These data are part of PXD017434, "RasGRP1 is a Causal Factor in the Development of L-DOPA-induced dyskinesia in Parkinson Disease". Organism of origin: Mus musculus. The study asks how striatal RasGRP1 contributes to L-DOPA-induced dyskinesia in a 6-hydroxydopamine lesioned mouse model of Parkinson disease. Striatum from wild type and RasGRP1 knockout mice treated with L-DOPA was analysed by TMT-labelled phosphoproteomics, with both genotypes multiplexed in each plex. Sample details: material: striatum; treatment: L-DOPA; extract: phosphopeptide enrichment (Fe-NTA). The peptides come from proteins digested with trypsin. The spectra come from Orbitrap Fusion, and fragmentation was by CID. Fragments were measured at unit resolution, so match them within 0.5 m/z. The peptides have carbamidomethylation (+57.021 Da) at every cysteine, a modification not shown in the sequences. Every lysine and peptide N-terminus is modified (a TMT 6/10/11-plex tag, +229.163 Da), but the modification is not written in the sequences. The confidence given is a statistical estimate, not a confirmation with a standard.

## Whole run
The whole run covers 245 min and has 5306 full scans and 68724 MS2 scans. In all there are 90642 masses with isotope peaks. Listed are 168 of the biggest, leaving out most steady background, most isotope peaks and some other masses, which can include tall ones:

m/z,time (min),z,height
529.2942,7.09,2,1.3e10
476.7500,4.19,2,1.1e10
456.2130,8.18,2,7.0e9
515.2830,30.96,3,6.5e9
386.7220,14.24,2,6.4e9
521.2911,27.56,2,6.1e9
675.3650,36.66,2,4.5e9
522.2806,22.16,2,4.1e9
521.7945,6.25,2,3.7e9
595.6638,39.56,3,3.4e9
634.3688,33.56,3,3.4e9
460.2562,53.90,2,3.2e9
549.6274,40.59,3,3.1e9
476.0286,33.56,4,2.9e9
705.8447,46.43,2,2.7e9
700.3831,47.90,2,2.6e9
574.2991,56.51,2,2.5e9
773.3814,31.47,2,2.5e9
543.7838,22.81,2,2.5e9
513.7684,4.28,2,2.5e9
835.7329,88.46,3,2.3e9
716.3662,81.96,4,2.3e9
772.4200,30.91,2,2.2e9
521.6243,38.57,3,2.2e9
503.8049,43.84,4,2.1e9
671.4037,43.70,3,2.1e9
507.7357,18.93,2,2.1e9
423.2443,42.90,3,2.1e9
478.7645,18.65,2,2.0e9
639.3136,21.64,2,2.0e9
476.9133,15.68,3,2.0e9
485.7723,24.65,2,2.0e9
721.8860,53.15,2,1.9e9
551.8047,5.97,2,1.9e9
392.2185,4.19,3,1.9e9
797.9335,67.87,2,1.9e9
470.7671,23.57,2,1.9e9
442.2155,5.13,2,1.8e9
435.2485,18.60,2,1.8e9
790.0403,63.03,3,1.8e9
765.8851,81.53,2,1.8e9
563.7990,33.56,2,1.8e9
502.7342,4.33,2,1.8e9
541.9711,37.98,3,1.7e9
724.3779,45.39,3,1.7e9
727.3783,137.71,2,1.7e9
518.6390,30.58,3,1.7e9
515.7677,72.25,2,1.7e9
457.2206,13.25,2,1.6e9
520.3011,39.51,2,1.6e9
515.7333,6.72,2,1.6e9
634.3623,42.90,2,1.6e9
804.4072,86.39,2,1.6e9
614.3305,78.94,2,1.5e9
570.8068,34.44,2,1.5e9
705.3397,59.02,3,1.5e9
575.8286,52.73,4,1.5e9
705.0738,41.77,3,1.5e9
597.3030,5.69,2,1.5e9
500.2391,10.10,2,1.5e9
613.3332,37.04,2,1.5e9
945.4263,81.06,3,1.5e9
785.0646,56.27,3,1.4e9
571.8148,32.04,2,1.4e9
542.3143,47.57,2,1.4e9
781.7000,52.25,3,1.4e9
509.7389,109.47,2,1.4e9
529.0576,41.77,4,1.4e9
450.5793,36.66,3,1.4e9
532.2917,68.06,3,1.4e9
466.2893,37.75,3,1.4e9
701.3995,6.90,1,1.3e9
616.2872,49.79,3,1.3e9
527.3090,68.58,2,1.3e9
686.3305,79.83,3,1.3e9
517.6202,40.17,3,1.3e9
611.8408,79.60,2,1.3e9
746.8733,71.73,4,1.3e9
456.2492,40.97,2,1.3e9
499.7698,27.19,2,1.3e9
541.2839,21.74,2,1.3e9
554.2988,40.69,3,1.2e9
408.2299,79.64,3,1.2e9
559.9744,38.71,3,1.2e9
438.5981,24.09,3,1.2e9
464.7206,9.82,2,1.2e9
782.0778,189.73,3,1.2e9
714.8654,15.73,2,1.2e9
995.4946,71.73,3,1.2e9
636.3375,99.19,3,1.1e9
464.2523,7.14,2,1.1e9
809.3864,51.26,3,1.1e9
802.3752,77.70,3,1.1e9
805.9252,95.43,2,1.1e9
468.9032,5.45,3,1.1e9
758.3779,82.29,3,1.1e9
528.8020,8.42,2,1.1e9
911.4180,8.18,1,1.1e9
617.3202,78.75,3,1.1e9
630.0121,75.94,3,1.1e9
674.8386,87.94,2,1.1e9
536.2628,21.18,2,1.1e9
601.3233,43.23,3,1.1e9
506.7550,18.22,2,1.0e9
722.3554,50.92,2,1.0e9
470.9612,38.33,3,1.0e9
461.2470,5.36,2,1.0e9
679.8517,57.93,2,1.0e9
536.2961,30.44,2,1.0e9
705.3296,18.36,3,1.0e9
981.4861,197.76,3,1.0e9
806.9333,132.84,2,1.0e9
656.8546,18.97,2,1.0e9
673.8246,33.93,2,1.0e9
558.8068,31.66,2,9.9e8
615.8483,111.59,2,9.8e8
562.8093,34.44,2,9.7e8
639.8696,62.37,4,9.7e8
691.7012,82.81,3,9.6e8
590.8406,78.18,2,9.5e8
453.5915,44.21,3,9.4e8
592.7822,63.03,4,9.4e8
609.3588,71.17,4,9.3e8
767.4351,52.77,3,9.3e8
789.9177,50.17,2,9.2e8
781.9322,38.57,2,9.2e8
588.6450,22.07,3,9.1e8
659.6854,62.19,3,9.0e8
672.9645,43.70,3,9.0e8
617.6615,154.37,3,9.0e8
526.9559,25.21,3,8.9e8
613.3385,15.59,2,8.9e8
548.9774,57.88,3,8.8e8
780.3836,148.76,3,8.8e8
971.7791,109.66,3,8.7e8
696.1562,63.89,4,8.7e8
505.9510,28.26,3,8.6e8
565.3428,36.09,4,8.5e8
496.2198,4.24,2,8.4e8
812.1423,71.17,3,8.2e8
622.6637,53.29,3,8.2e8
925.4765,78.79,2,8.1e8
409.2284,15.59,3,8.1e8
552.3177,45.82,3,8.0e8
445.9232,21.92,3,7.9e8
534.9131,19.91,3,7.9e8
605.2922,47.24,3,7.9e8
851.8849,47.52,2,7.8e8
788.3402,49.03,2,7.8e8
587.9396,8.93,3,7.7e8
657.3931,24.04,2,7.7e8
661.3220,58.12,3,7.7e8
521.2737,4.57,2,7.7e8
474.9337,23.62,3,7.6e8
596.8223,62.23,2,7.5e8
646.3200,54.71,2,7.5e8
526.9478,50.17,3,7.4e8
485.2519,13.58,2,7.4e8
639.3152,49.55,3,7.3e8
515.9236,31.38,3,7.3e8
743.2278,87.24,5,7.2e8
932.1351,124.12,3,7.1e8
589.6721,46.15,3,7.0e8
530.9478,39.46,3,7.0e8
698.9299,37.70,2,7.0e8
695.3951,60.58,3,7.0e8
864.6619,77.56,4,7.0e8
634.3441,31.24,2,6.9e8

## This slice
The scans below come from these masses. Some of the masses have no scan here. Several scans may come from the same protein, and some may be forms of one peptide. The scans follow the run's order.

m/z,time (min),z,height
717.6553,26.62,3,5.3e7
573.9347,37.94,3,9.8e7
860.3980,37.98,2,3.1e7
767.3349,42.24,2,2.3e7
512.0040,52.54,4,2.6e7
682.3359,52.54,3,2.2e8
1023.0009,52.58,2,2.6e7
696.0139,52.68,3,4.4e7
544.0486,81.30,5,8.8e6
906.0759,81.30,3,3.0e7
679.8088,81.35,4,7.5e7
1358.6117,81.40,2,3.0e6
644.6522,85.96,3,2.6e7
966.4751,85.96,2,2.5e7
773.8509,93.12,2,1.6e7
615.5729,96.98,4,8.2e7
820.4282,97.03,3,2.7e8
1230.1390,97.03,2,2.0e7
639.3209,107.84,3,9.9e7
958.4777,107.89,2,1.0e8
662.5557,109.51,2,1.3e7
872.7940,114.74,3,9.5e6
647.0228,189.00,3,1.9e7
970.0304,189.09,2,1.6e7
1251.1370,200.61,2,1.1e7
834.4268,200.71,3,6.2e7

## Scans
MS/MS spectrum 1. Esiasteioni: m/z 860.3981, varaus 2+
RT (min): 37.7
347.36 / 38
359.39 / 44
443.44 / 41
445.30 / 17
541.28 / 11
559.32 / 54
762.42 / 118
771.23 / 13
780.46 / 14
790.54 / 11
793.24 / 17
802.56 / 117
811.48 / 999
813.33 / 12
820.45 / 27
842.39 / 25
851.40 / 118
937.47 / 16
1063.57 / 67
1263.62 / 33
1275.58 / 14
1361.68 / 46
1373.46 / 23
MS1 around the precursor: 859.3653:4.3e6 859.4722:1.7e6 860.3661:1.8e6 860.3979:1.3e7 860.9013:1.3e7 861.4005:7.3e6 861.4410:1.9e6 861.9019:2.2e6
What each peak is:
y3	347.36
y5	559.32
y13	1361.68
b1	359.39
b7	937.47
b11	1373.46
y4-NH3	445.30
y13-H3PO4	1263.62
b9-H3PO4	1063.57
b11-H3PO4	1275.58
precursor-H3PO4++	811.48
precursor-H2O++	851.40
Shortlist:
1. EPGSSHLGS[+79.9663]PDTAR (90%)

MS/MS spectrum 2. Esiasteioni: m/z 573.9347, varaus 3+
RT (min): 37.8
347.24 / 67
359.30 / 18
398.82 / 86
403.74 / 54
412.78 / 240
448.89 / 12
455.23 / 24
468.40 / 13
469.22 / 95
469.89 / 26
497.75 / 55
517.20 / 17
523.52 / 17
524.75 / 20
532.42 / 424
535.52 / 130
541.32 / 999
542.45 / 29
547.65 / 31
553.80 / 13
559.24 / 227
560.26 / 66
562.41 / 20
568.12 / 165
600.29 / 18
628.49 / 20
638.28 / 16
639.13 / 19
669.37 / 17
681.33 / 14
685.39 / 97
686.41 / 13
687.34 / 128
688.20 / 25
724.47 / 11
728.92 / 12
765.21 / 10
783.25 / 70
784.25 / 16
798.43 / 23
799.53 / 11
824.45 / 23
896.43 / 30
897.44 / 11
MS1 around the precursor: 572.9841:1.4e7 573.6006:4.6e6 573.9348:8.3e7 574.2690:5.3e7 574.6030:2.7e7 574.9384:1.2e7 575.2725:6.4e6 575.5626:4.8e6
What each peak is:
y3	347.24
y5	559.24
y7	783.25
y8	896.43
b6	824.45
b6++	412.78
b7++	469.22
b8++	497.75
y7-H3PO4	685.39
y8-H3PO4	798.43
b9-H3PO4++	532.42
b5 or b11++	687.34
precursor-H3PO4+++	541.32
precursor-H2O+++	568.12
y5 isotope	560.26
y7-H3PO4 isotope	686.41
y7 isotope	784.25
y8-H3PO4 isotope	799.53
y8 isotope	897.44
Shortlist:
1. EPGSSHLGS[+79.9663]PDTAR (99%)

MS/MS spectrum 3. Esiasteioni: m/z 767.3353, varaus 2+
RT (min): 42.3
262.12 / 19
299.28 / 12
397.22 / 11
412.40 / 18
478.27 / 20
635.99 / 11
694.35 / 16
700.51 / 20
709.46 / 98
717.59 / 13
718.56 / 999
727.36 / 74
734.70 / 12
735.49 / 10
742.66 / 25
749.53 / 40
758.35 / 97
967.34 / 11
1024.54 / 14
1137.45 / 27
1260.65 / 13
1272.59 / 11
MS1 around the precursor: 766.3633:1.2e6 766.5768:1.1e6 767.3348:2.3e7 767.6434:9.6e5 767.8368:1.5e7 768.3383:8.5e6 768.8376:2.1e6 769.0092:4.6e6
What each peak is:
y2	262.12
y4	478.27
y11	1137.45
b1	397.22
b10	1272.59
b2-H3PO4	412.40
b6-H3PO4	742.66
precursor-H3PO4++	718.56
precursor-H2O++	758.35
Shortlist:
1. S[+79.9663]LGSGESESESR (95%)

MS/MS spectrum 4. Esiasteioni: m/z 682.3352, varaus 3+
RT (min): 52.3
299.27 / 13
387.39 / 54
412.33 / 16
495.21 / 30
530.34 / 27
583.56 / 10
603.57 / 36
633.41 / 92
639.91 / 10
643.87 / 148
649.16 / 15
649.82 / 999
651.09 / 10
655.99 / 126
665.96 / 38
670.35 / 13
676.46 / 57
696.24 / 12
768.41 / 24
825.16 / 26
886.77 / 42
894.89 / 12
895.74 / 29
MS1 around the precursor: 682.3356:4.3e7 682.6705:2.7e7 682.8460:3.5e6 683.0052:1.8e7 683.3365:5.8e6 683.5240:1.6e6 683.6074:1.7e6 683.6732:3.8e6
What each peak is:
y3	530.34
y5++	387.39
y7++	495.21
y9++	603.57
y13++	768.41
y14++	825.16
b2-H3PO4	412.33
precursor-H3PO4+++	649.82
precursor-H2O+++	676.46
Shortlist:
1. S[+79.9663]LGSGESESESRPGK (95%)

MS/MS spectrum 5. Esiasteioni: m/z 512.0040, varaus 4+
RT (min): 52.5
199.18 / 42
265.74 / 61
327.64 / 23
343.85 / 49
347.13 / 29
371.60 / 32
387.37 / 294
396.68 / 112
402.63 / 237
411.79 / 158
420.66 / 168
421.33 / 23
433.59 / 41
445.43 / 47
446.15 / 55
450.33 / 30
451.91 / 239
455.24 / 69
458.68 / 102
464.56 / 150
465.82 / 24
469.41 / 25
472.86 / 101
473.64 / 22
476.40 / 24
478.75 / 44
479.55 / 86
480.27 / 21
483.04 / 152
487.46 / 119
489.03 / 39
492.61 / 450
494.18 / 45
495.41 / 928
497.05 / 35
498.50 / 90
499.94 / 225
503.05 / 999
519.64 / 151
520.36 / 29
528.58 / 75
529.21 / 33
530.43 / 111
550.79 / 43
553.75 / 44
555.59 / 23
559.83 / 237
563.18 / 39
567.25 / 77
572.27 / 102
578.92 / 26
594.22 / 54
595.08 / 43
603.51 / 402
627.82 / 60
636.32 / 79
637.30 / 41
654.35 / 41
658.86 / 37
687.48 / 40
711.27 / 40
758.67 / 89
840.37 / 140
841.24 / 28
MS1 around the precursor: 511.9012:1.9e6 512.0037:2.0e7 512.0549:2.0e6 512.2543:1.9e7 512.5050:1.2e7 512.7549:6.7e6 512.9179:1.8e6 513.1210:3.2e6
The same neutral mass as scan 4, at another charge and at about the same time. Recurring here: that scan's y3, y5++, y7++ and y9++.
What each peak is:
y3	530.43
y5++	387.37
y6++	451.91
y7++	495.41
y8++	559.83
y9++	603.51
y9+++	402.63
b3	567.25
b4	654.35
b5	711.27
b6	840.37
b9++	572.27
b12++	758.67
b3-H3PO4	469.41
b4-H2O	636.32
b8-H2O++	519.64
b7++ or y11+++	464.56
b4-H2O isotope	637.30
b6 isotope	841.24
Shortlist:
1. S[+79.9663]LGSGESESESRPGK (90%)
2. SLGS[+79.9663]GESESESRPGK (10%)

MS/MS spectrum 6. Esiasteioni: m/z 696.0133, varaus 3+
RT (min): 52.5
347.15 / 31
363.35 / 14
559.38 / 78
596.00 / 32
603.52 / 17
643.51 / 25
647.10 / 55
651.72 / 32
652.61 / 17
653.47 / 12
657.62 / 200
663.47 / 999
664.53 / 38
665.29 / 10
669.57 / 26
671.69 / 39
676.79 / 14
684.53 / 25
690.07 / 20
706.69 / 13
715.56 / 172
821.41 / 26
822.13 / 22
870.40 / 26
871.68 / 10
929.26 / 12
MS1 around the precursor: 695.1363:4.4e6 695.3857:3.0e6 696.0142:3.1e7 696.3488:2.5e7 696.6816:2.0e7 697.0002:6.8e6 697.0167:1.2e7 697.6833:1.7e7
What each peak is:
y3	347.15
b14++	870.40
b11-H2O++	671.69
b12-H3PO4++	715.56
b14-H3PO4++	821.41
precursor-H3PO4+++	663.47
precursor-H2O+++	690.07
Shortlist:
1. PLREPGSSHLGS[+79.9663]PDTAR (40%)
2. PLREPGSS[+79.9663]HLGSPDTAR (20%)
3. PLREPGS[+79.9663]SHLGSPDTAR (15%)
4. anything else (25%)

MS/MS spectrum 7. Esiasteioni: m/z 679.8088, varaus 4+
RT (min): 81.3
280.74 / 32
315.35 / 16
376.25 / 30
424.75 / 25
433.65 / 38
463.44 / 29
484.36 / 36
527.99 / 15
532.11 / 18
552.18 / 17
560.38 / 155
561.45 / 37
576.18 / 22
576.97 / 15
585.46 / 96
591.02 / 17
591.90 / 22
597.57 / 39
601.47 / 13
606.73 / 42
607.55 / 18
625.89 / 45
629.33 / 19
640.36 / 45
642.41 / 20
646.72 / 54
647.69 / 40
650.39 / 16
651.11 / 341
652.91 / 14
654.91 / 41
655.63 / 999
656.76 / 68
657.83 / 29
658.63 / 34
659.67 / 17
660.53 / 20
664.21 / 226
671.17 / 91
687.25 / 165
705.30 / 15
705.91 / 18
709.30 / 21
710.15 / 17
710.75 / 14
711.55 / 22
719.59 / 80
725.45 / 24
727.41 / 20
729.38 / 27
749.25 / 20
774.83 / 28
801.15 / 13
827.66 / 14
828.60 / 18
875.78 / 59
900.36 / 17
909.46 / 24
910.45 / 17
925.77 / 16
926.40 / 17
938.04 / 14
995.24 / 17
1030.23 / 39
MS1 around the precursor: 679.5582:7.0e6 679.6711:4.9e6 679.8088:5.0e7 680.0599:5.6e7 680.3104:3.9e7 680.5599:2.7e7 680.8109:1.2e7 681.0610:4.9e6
What each peak is:
y1	376.25
y2	463.44
y3	560.38
y3++	280.74
y4	727.41
y9++	640.36
b4	642.41
b5	729.38
b9++	585.46
b10++	651.11
b14++	909.46
b16+++	664.21
b17-H3PO4++	1030.23
b17-H3PO4+++	687.25
precursor-H3PO4++++	655.63
y3 isotope	561.45
Shortlist:
1. LEAVSHTSDMHCGYGDS[+79.9663]PSK (99%)

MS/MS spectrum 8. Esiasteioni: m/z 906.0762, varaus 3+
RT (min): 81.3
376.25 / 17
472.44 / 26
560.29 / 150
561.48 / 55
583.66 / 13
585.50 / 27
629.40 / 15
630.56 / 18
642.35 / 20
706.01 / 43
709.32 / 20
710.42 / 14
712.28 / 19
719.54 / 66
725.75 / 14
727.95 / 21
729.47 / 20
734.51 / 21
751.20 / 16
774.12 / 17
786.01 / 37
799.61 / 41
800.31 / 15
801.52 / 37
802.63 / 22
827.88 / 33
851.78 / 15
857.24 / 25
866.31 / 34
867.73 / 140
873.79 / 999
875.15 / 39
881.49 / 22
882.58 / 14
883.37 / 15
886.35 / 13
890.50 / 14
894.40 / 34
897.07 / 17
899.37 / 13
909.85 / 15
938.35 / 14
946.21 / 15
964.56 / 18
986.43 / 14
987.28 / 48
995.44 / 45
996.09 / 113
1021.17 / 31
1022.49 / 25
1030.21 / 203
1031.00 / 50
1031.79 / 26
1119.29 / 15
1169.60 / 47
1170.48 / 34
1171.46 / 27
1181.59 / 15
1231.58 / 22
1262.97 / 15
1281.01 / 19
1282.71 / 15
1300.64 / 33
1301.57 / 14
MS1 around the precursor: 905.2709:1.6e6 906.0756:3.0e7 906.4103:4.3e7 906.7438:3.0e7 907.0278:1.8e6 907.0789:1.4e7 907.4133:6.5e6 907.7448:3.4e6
What each peak is:
y3	560.29
b2	472.44
b9	1169.60
b9++	585.50
b10	1300.64
b12++	799.61
b13++	827.88
b16++	995.44
y6-H3PO4	801.52
y6-H2O	881.49
b17-H3PO4++	1030.21
precursor-H3PO4+++	873.79
y3 isotope	561.48
y6-H3PO4 isotope	802.63
y6-H2O isotope	882.58
b9 isotope	1170.48
b10 isotope	1301.57
Shortlist:
1. LEAVSHTSDMHCGYGDS[+79.9663]PSK (98%)

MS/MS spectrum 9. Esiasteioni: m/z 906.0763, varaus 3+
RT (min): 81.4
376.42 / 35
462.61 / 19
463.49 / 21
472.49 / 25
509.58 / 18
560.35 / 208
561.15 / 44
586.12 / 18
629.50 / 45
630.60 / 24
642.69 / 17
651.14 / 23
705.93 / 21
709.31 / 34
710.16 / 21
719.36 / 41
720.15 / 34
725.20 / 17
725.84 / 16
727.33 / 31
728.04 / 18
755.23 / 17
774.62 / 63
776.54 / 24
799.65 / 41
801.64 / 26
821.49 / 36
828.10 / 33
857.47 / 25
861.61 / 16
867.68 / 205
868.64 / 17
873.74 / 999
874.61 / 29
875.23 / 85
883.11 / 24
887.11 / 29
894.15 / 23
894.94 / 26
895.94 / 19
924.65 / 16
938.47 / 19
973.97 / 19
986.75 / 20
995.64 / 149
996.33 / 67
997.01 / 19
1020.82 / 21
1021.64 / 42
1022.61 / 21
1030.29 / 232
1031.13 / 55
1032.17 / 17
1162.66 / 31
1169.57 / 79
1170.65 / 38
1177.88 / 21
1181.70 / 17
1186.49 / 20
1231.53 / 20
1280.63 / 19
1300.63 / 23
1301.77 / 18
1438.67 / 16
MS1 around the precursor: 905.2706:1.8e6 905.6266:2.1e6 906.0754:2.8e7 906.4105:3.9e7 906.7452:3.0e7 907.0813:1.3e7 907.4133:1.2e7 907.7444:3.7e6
Same precursor as scan 8 and at about the same time. Recurring here: that scan's b9, b10, b12++, b13++, b16++ and y3.
What each peak is:
y1	376.42
y2	463.49
y3	560.35
y4	727.33
y11++	774.62
y13++	875.23
b9	1169.57
b10	1300.63
b12++	799.65
b13++	828.10
b16++	995.64
y4-H3PO4	629.50
y8-H3PO4	1021.64
b17-H3PO4++	1030.29
precursor-H3PO4+++	873.74
y4-H3PO4 isotope	630.60
y8-H3PO4 isotope	1022.61
b9 isotope	1170.65
b10 isotope	1301.77
Shortlist:
1. LEAVSHTSDMHCGYGDS[+79.9663]PSK (98%)

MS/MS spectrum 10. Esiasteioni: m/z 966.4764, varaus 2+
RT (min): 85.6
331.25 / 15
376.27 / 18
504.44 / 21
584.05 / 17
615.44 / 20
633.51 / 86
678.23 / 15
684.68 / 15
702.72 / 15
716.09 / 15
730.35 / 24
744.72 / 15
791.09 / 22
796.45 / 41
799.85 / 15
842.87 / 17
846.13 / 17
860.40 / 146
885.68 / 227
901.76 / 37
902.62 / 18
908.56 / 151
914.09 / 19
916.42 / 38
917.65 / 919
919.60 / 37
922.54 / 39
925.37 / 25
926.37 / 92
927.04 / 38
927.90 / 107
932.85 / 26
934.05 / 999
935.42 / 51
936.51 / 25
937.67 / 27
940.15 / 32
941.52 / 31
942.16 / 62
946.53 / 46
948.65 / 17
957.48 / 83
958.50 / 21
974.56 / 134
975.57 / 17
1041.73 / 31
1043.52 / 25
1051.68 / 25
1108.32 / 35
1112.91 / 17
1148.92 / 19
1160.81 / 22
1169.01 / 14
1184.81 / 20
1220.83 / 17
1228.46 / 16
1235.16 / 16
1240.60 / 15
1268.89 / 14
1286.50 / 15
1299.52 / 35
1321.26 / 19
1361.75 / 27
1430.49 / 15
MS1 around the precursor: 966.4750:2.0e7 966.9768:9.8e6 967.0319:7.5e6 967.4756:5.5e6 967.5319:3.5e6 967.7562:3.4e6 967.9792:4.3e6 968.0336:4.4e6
What each peak is:
y2	504.44
y3	633.51
y6	974.56
b8	1184.81
b9	1299.52
y3-H2O	615.44
y4-H2O	730.35
y7-H3PO4	1043.52
b6-H3PO4 or y5-NH3	860.40
precursor-H3PO4++	917.65
y6 isotope	975.57
Shortlist:
1. TVTM[+15.9949]IS[+79.9663]PEDEQK (98%)

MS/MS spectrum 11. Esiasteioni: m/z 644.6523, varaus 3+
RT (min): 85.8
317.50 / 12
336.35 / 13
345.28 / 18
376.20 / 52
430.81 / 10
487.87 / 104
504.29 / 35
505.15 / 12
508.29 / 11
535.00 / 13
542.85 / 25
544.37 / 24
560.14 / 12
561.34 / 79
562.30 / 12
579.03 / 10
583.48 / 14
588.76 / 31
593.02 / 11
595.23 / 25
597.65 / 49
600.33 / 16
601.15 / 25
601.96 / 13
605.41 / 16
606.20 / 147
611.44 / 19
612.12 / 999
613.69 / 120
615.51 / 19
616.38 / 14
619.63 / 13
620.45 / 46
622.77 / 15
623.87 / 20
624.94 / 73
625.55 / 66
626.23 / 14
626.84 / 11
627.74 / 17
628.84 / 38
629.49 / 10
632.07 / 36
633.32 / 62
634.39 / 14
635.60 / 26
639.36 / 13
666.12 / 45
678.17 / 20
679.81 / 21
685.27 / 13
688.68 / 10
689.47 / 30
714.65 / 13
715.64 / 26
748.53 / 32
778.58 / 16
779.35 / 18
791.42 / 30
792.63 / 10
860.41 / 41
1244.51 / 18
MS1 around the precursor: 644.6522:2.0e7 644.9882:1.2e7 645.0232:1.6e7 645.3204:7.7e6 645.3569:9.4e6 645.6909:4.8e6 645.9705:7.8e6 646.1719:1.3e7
What each peak is:
y1	376.20
y2	504.29
y3	633.32
y6++	487.87
b5	791.42
precursor-H3PO4+++	612.12
y2 isotope	505.15
y3 isotope	634.39
Shortlist:
1. TVTM[+15.9949]IS[+79.9663]PEDEQK (99%)

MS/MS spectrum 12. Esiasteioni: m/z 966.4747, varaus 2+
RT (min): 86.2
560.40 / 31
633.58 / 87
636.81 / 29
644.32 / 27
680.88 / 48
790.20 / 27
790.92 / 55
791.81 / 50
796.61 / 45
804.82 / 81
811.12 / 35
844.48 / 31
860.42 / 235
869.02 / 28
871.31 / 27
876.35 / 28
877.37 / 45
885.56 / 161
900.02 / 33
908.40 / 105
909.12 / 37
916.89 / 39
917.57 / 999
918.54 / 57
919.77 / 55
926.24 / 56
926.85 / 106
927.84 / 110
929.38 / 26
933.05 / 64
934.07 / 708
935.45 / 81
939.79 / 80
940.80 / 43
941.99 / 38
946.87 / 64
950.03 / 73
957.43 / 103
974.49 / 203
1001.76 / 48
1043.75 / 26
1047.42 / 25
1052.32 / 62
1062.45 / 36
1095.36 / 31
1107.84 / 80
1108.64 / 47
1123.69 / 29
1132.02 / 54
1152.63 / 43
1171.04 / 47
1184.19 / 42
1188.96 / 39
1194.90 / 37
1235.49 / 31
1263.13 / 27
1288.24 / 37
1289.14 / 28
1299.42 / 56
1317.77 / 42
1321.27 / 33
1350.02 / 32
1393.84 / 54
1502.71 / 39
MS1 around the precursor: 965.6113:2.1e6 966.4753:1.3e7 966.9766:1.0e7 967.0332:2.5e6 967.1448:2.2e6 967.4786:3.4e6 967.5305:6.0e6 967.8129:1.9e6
The same precursor as scan 10. Shared peaks include that scan's b9, y3 and y6.
What each peak is:
y3	633.58
y5	877.37
y6	974.49
y10	1502.71
b9	1299.42
b6-H3PO4 or y5-NH3	860.42
precursor-H3PO4++	917.57
Shortlist:
1. TVTM[+15.9949]IS[+79.9663]PEDEQK (90%)
2. TVT[+79.9663]M[+15.9949]ISPEDEQK (5%)

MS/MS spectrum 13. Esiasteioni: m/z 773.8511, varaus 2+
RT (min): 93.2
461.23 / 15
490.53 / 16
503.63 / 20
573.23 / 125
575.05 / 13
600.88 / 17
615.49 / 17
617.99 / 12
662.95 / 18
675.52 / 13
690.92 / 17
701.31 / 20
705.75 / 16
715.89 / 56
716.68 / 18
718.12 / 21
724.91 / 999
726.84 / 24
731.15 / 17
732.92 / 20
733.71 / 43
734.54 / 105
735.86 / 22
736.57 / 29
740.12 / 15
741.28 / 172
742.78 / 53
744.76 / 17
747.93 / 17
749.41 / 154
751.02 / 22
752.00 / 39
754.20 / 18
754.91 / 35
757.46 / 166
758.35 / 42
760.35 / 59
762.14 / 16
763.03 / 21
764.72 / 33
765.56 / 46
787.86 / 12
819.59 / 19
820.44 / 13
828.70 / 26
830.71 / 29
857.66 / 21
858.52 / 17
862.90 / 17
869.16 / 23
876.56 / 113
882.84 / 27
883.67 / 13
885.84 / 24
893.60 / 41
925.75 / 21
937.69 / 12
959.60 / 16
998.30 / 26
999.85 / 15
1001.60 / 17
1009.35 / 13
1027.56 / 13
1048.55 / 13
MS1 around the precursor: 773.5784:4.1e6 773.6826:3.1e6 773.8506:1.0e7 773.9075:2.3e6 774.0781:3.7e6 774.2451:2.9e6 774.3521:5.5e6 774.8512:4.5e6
What each peak is:
y9	876.56
b3-H3PO4	573.23
a5	757.46
precursor-H3PO4++	724.91
Shortlist:
1. EMT[+79.9663]GGAMNSALR (90%)

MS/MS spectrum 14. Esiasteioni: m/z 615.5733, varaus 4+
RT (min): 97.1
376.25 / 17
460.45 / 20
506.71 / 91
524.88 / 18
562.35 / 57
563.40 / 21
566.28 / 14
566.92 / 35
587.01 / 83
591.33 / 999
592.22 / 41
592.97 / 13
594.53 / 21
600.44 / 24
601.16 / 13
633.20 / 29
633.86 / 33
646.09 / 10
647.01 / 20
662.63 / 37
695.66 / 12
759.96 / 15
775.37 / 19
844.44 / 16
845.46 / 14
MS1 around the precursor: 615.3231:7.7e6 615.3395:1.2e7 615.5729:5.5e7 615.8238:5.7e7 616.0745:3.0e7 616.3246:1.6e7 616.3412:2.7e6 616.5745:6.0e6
What each peak is:
y3	562.35
y4++	460.45
y9+++	506.71
b9-H2O++	633.20
precursor-H3PO4++++	591.33
y3 isotope	563.40
Shortlist:
1. TVTMIS[+79.9663]PEDEQKGEK (98%)

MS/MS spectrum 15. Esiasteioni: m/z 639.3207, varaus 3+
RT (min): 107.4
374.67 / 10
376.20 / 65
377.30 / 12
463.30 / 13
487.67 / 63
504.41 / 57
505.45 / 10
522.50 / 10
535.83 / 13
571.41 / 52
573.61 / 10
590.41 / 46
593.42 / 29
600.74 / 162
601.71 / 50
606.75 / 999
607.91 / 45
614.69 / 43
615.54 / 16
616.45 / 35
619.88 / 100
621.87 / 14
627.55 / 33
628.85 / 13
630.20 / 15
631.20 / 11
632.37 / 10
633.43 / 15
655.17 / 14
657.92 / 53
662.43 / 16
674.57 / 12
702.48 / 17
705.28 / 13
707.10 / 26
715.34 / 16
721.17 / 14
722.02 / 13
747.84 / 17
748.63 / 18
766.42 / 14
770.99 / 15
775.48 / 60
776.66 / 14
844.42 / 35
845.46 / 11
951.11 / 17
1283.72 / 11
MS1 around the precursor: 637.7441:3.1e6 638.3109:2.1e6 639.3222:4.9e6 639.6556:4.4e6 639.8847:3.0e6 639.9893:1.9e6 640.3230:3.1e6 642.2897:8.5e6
Against scan 11, the neutral mass is about 15.99 Da lighter. Shared peaks include that scan's y1, y2 and y6++. Moved by the same mass: scan 11's b5 to 775.48.
What each peak is:
y1	376.20
y2	504.41
y6++	487.67
y7++	571.41
b5	775.48
b10++	707.10
y3-NH3	616.45
b6-H3PO4	844.42
b9-H3PO4++	593.42
b10-H3PO4++	657.92
precursor-H3PO4+++	606.75
y1 isotope	377.30
y2 isotope	505.45
b5 isotope	776.66
b6-H3PO4 isotope	845.46
Shortlist:
1. TVTMIS[+79.9663]PEDEQK (99%)

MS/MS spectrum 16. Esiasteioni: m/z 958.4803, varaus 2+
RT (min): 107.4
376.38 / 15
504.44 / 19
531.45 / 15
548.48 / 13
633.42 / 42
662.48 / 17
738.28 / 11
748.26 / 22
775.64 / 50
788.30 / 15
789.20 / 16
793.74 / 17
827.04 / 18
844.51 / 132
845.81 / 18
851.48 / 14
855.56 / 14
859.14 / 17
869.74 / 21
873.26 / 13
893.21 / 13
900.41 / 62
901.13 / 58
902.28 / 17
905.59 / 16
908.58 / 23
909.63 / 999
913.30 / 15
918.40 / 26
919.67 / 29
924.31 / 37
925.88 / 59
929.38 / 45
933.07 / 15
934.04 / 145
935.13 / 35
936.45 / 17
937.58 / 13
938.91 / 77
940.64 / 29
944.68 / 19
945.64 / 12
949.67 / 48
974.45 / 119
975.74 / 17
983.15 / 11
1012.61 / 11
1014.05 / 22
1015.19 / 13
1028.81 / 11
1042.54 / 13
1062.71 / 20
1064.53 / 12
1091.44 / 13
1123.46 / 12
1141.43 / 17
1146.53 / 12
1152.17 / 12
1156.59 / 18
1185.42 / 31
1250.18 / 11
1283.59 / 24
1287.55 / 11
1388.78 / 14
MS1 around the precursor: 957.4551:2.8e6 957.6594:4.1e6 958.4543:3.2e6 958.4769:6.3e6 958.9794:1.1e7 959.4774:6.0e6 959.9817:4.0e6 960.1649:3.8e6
Compared with scan 12, this peptide measures about 15.99 Da lighter. Recurring here: scan 12's y3 and y6. Shifted by that mass: scan 12's b9 to 1283.59.
What each peak is:
y3	633.42
y4	748.26
y6	974.45
b5	775.64
b9	1283.59
y8-H3PO4	1156.59
y10-H3PO4	1388.78
b6-H3PO4	844.51
b6-H2O	924.31
b9-H3PO4	1185.42
precursor-H3PO4++	909.63
precursor-H2O++	949.67
Shortlist:
1. TVTMIS[+79.9663]PEDEQK (99%)

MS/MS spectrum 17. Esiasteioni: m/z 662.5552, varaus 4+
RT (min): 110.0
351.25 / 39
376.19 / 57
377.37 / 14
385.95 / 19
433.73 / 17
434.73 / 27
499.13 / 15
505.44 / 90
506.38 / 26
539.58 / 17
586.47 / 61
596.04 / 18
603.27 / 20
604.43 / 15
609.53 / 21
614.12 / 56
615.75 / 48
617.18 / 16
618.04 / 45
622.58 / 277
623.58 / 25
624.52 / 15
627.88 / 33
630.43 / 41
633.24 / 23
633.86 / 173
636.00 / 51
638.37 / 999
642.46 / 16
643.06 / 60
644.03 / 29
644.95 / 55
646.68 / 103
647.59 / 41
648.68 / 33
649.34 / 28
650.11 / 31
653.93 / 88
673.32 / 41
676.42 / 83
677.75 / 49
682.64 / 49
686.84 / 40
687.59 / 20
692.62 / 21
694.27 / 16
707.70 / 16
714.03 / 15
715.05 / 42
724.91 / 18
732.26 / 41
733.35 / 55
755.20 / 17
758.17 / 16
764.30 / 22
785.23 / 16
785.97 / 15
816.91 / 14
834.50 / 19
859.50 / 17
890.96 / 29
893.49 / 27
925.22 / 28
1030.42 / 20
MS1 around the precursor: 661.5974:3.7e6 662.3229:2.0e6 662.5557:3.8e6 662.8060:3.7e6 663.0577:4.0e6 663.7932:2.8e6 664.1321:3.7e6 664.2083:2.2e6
What each peak is: -
Shortlist: no confident match

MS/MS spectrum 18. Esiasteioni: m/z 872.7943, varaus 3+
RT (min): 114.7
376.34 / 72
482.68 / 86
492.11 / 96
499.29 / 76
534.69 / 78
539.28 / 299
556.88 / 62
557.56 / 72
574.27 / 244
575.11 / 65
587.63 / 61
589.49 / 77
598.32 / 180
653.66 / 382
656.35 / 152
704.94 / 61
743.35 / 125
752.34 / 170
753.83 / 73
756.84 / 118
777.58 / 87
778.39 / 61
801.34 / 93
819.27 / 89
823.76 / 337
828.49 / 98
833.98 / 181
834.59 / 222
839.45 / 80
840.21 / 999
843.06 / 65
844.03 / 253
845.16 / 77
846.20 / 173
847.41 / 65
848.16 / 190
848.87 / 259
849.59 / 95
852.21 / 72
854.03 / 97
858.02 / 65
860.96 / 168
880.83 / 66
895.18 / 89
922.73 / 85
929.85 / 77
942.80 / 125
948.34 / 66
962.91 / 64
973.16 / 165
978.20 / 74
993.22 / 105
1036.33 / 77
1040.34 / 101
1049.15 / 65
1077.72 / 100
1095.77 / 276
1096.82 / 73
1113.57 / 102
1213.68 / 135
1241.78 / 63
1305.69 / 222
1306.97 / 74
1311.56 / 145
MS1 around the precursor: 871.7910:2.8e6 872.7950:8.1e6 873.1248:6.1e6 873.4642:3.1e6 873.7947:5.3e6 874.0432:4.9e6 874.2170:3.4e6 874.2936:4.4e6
What each peak is:
y1	376.34
y3	574.27
y8	1113.57
y10	1311.56
y10++	656.35
b7++	492.11
b10	1305.69
b10++	653.66
b13++	801.34
y10-H3PO4	1213.68
b12-H2O++	743.35
b17-H3PO4++	973.16
b12++ or y12-H2O++	752.34
precursor-H3PO4+++	840.21
y3 isotope	575.11
Shortlist:
1. ALEQSHSLPLPTPSSTS[+79.9663]PTK (60%)
2. ALEQSHSLPLPTPS[+79.9663]STSPTK (20%)
3. ALEQSHSLPLPTPSS[+79.9663]TSPTK (5%)
4. ALEQSHSLPLPTPSST[+79.9663]SPTK (5%)

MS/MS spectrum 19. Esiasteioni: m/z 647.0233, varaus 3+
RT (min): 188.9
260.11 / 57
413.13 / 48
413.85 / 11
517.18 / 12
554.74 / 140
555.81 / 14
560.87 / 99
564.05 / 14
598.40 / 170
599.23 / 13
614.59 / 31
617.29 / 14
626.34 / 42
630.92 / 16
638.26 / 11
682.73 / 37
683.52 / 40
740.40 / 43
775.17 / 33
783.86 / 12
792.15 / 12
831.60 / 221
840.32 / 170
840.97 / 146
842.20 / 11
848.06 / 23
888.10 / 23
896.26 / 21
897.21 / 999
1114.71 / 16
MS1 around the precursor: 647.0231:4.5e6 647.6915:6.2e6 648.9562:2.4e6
What each peak is:
y2	260.11
b7++	626.34
b8++	682.73
b9++	740.40
b11++	840.32
b12++	897.21
b11-H2O++	831.60
b12-H3PO4++	848.06
b12-H2O++	888.10
precursor-H3PO4+++	614.59
Shortlist:
1. S[+79.9663]AKPETVIDSLLQ (90%)
2. SAKPET[+79.9663]VIDSLLQ (5%)

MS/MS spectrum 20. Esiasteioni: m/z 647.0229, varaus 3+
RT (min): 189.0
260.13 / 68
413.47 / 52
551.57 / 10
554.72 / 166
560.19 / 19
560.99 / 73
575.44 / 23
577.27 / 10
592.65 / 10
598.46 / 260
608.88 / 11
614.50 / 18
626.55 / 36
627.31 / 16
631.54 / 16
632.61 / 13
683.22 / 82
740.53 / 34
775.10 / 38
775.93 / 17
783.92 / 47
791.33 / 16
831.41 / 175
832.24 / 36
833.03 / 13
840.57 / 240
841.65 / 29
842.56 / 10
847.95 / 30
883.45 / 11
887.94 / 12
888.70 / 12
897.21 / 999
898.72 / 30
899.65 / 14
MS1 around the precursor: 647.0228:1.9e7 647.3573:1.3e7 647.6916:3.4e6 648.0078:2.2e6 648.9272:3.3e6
The same precursor as scan 19 and at about the same time. A modification may sit on another residue here, which would move the fragments between the two sites. Recurring here: that scan's b7++, b8++, b9++, b11++, b12++ and y2.
What each peak is:
y2	260.13
y5	575.44
b7++	626.55
b8++	683.22
b9++	740.53
b10++	783.92
b11++	840.57
b12++	897.21
b10-H2O++	775.10
b11-H2O++	831.41
b12-H3PO4++	847.95
Shortlist:
1. SAKPET[+79.9663]VIDSLLQ (55%)
2. S[+79.9663]AKPETVIDSLLQ (40%)

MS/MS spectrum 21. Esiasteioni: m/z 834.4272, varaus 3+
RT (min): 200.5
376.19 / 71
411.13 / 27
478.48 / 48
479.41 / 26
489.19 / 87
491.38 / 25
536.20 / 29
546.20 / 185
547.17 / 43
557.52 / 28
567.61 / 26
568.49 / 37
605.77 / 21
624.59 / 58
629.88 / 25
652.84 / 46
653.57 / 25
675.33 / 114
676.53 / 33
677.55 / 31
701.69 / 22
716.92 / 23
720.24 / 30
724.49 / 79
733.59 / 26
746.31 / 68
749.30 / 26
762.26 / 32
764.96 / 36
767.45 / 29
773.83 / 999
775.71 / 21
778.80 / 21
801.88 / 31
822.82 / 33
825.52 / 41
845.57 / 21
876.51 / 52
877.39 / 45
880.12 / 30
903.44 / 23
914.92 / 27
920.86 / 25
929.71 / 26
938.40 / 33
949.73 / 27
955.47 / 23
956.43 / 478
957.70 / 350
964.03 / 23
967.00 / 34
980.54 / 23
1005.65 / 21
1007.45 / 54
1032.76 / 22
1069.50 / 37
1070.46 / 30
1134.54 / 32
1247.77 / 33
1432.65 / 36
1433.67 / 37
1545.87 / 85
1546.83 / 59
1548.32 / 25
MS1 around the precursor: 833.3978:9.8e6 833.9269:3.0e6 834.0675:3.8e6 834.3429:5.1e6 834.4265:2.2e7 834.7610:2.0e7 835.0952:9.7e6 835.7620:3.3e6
What each peak is:
y4	489.19
y5	546.20
y6	675.33
y7	746.31
y9	956.43
y10	1069.50
b6	876.51
b7	1005.65
b8	1134.54
b9	1247.77
b10++	652.84
b11	1432.65
b11++	716.92
b12	1545.87
b12++	773.83
y9-H2O	938.40
b12-H3PO4++	724.49
b17-H3PO4++	957.70
y5 isotope	547.17
y10 isotope	1070.46
b11 isotope	1433.67
b12 isotope	1546.83
Shortlist:
1. S[+79.9663]LPLGVEELGQLPLAEGPCGR (99%)

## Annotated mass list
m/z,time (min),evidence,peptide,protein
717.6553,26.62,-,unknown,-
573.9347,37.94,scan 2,EPGSSHLGS[+79.9663]PDTAR,Rgs14
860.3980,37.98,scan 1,EPGSSHLGS[+79.9663]PDTAR,Rgs14
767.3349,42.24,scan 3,S[+79.9663]LGSGESESESR,Rgs14
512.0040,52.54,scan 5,S[+79.9663]LGSGESESESRPGK (site uncertain),Rgs14
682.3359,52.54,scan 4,S[+79.9663]LGSGESESESRPGK,Rgs14
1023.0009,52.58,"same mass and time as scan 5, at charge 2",S[+79.9663]LGSGESESESRPGK (site uncertain),Rgs14
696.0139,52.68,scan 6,PLREPGSSHLGS[+79.9663]PDTAR (only a guess),"Rgs14, if the peptide is right"
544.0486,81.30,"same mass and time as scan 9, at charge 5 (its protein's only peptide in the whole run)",LEAVSHTSDMHCGYGDS[+79.9663]PSK,Cap1 (rests on one peptide)
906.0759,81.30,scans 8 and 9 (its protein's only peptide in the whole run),LEAVSHTSDMHCGYGDS[+79.9663]PSK,Cap1 (rests on one peptide)
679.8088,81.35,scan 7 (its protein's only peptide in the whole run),LEAVSHTSDMHCGYGDS[+79.9663]PSK,Cap1 (rests on one peptide)
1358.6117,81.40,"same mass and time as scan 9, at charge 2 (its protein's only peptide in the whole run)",LEAVSHTSDMHCGYGDS[+79.9663]PSK,Cap1 (rests on one peptide)
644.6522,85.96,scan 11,TVTM[+15.9949]IS[+79.9663]PEDEQK,Kiaa0513
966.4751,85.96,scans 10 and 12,TVTM[+15.9949]IS[+79.9663]PEDEQK,Kiaa0513
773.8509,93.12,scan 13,EMT[+79.9663]GGAMNSALR,Rgs14
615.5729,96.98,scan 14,TVTMIS[+79.9663]PEDEQKGEK,Kiaa0513
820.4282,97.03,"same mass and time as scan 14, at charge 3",TVTMIS[+79.9663]PEDEQKGEK,Kiaa0513
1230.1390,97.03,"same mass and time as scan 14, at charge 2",TVTMIS[+79.9663]PEDEQKGEK,Kiaa0513
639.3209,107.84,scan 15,TVTMIS[+79.9663]PEDEQK,Kiaa0513
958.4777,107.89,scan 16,TVTMIS[+79.9663]PEDEQK,Kiaa0513
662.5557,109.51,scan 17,unknown,-
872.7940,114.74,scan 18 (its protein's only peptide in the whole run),ALEQSHSLPLPTPSSTS[+79.9663]PTK (site uncertain),Mcf2l (rests on one peptide)
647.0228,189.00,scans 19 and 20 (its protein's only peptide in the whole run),S[+79.9663]AKPETVIDSLLQ (site uncertain),Kif3a (rests on one peptide)
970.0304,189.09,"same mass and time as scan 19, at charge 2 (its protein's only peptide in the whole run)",S[+79.9663]AKPETVIDSLLQ (site uncertain),Kif3a (rests on one peptide)
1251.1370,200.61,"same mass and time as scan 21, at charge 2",S[+79.9663]LPLGVEELGQLPLAEGPCGR,Rgs14
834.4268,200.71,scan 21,S[+79.9663]LPLGVEELGQLPLAEGPCGR,Rgs14

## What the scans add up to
- Scans 1, 2, 3, 4, 5, 13 and 21: 5 peptides of Regulator of G-protein signaling 14 (Rgs14, P97492). These scans cover residues 195-208, 218-238, 247-258 and 289-303 of its 547 residues. Scan 6 may belong here too.
- Scans 10, 11, 12, 14, 15 and 16: 2 peptides of Uncharacterized protein KIAA0513 (Kiaa0513, Q8R0A7). These scans cover residues 270-284 of its 407 residues.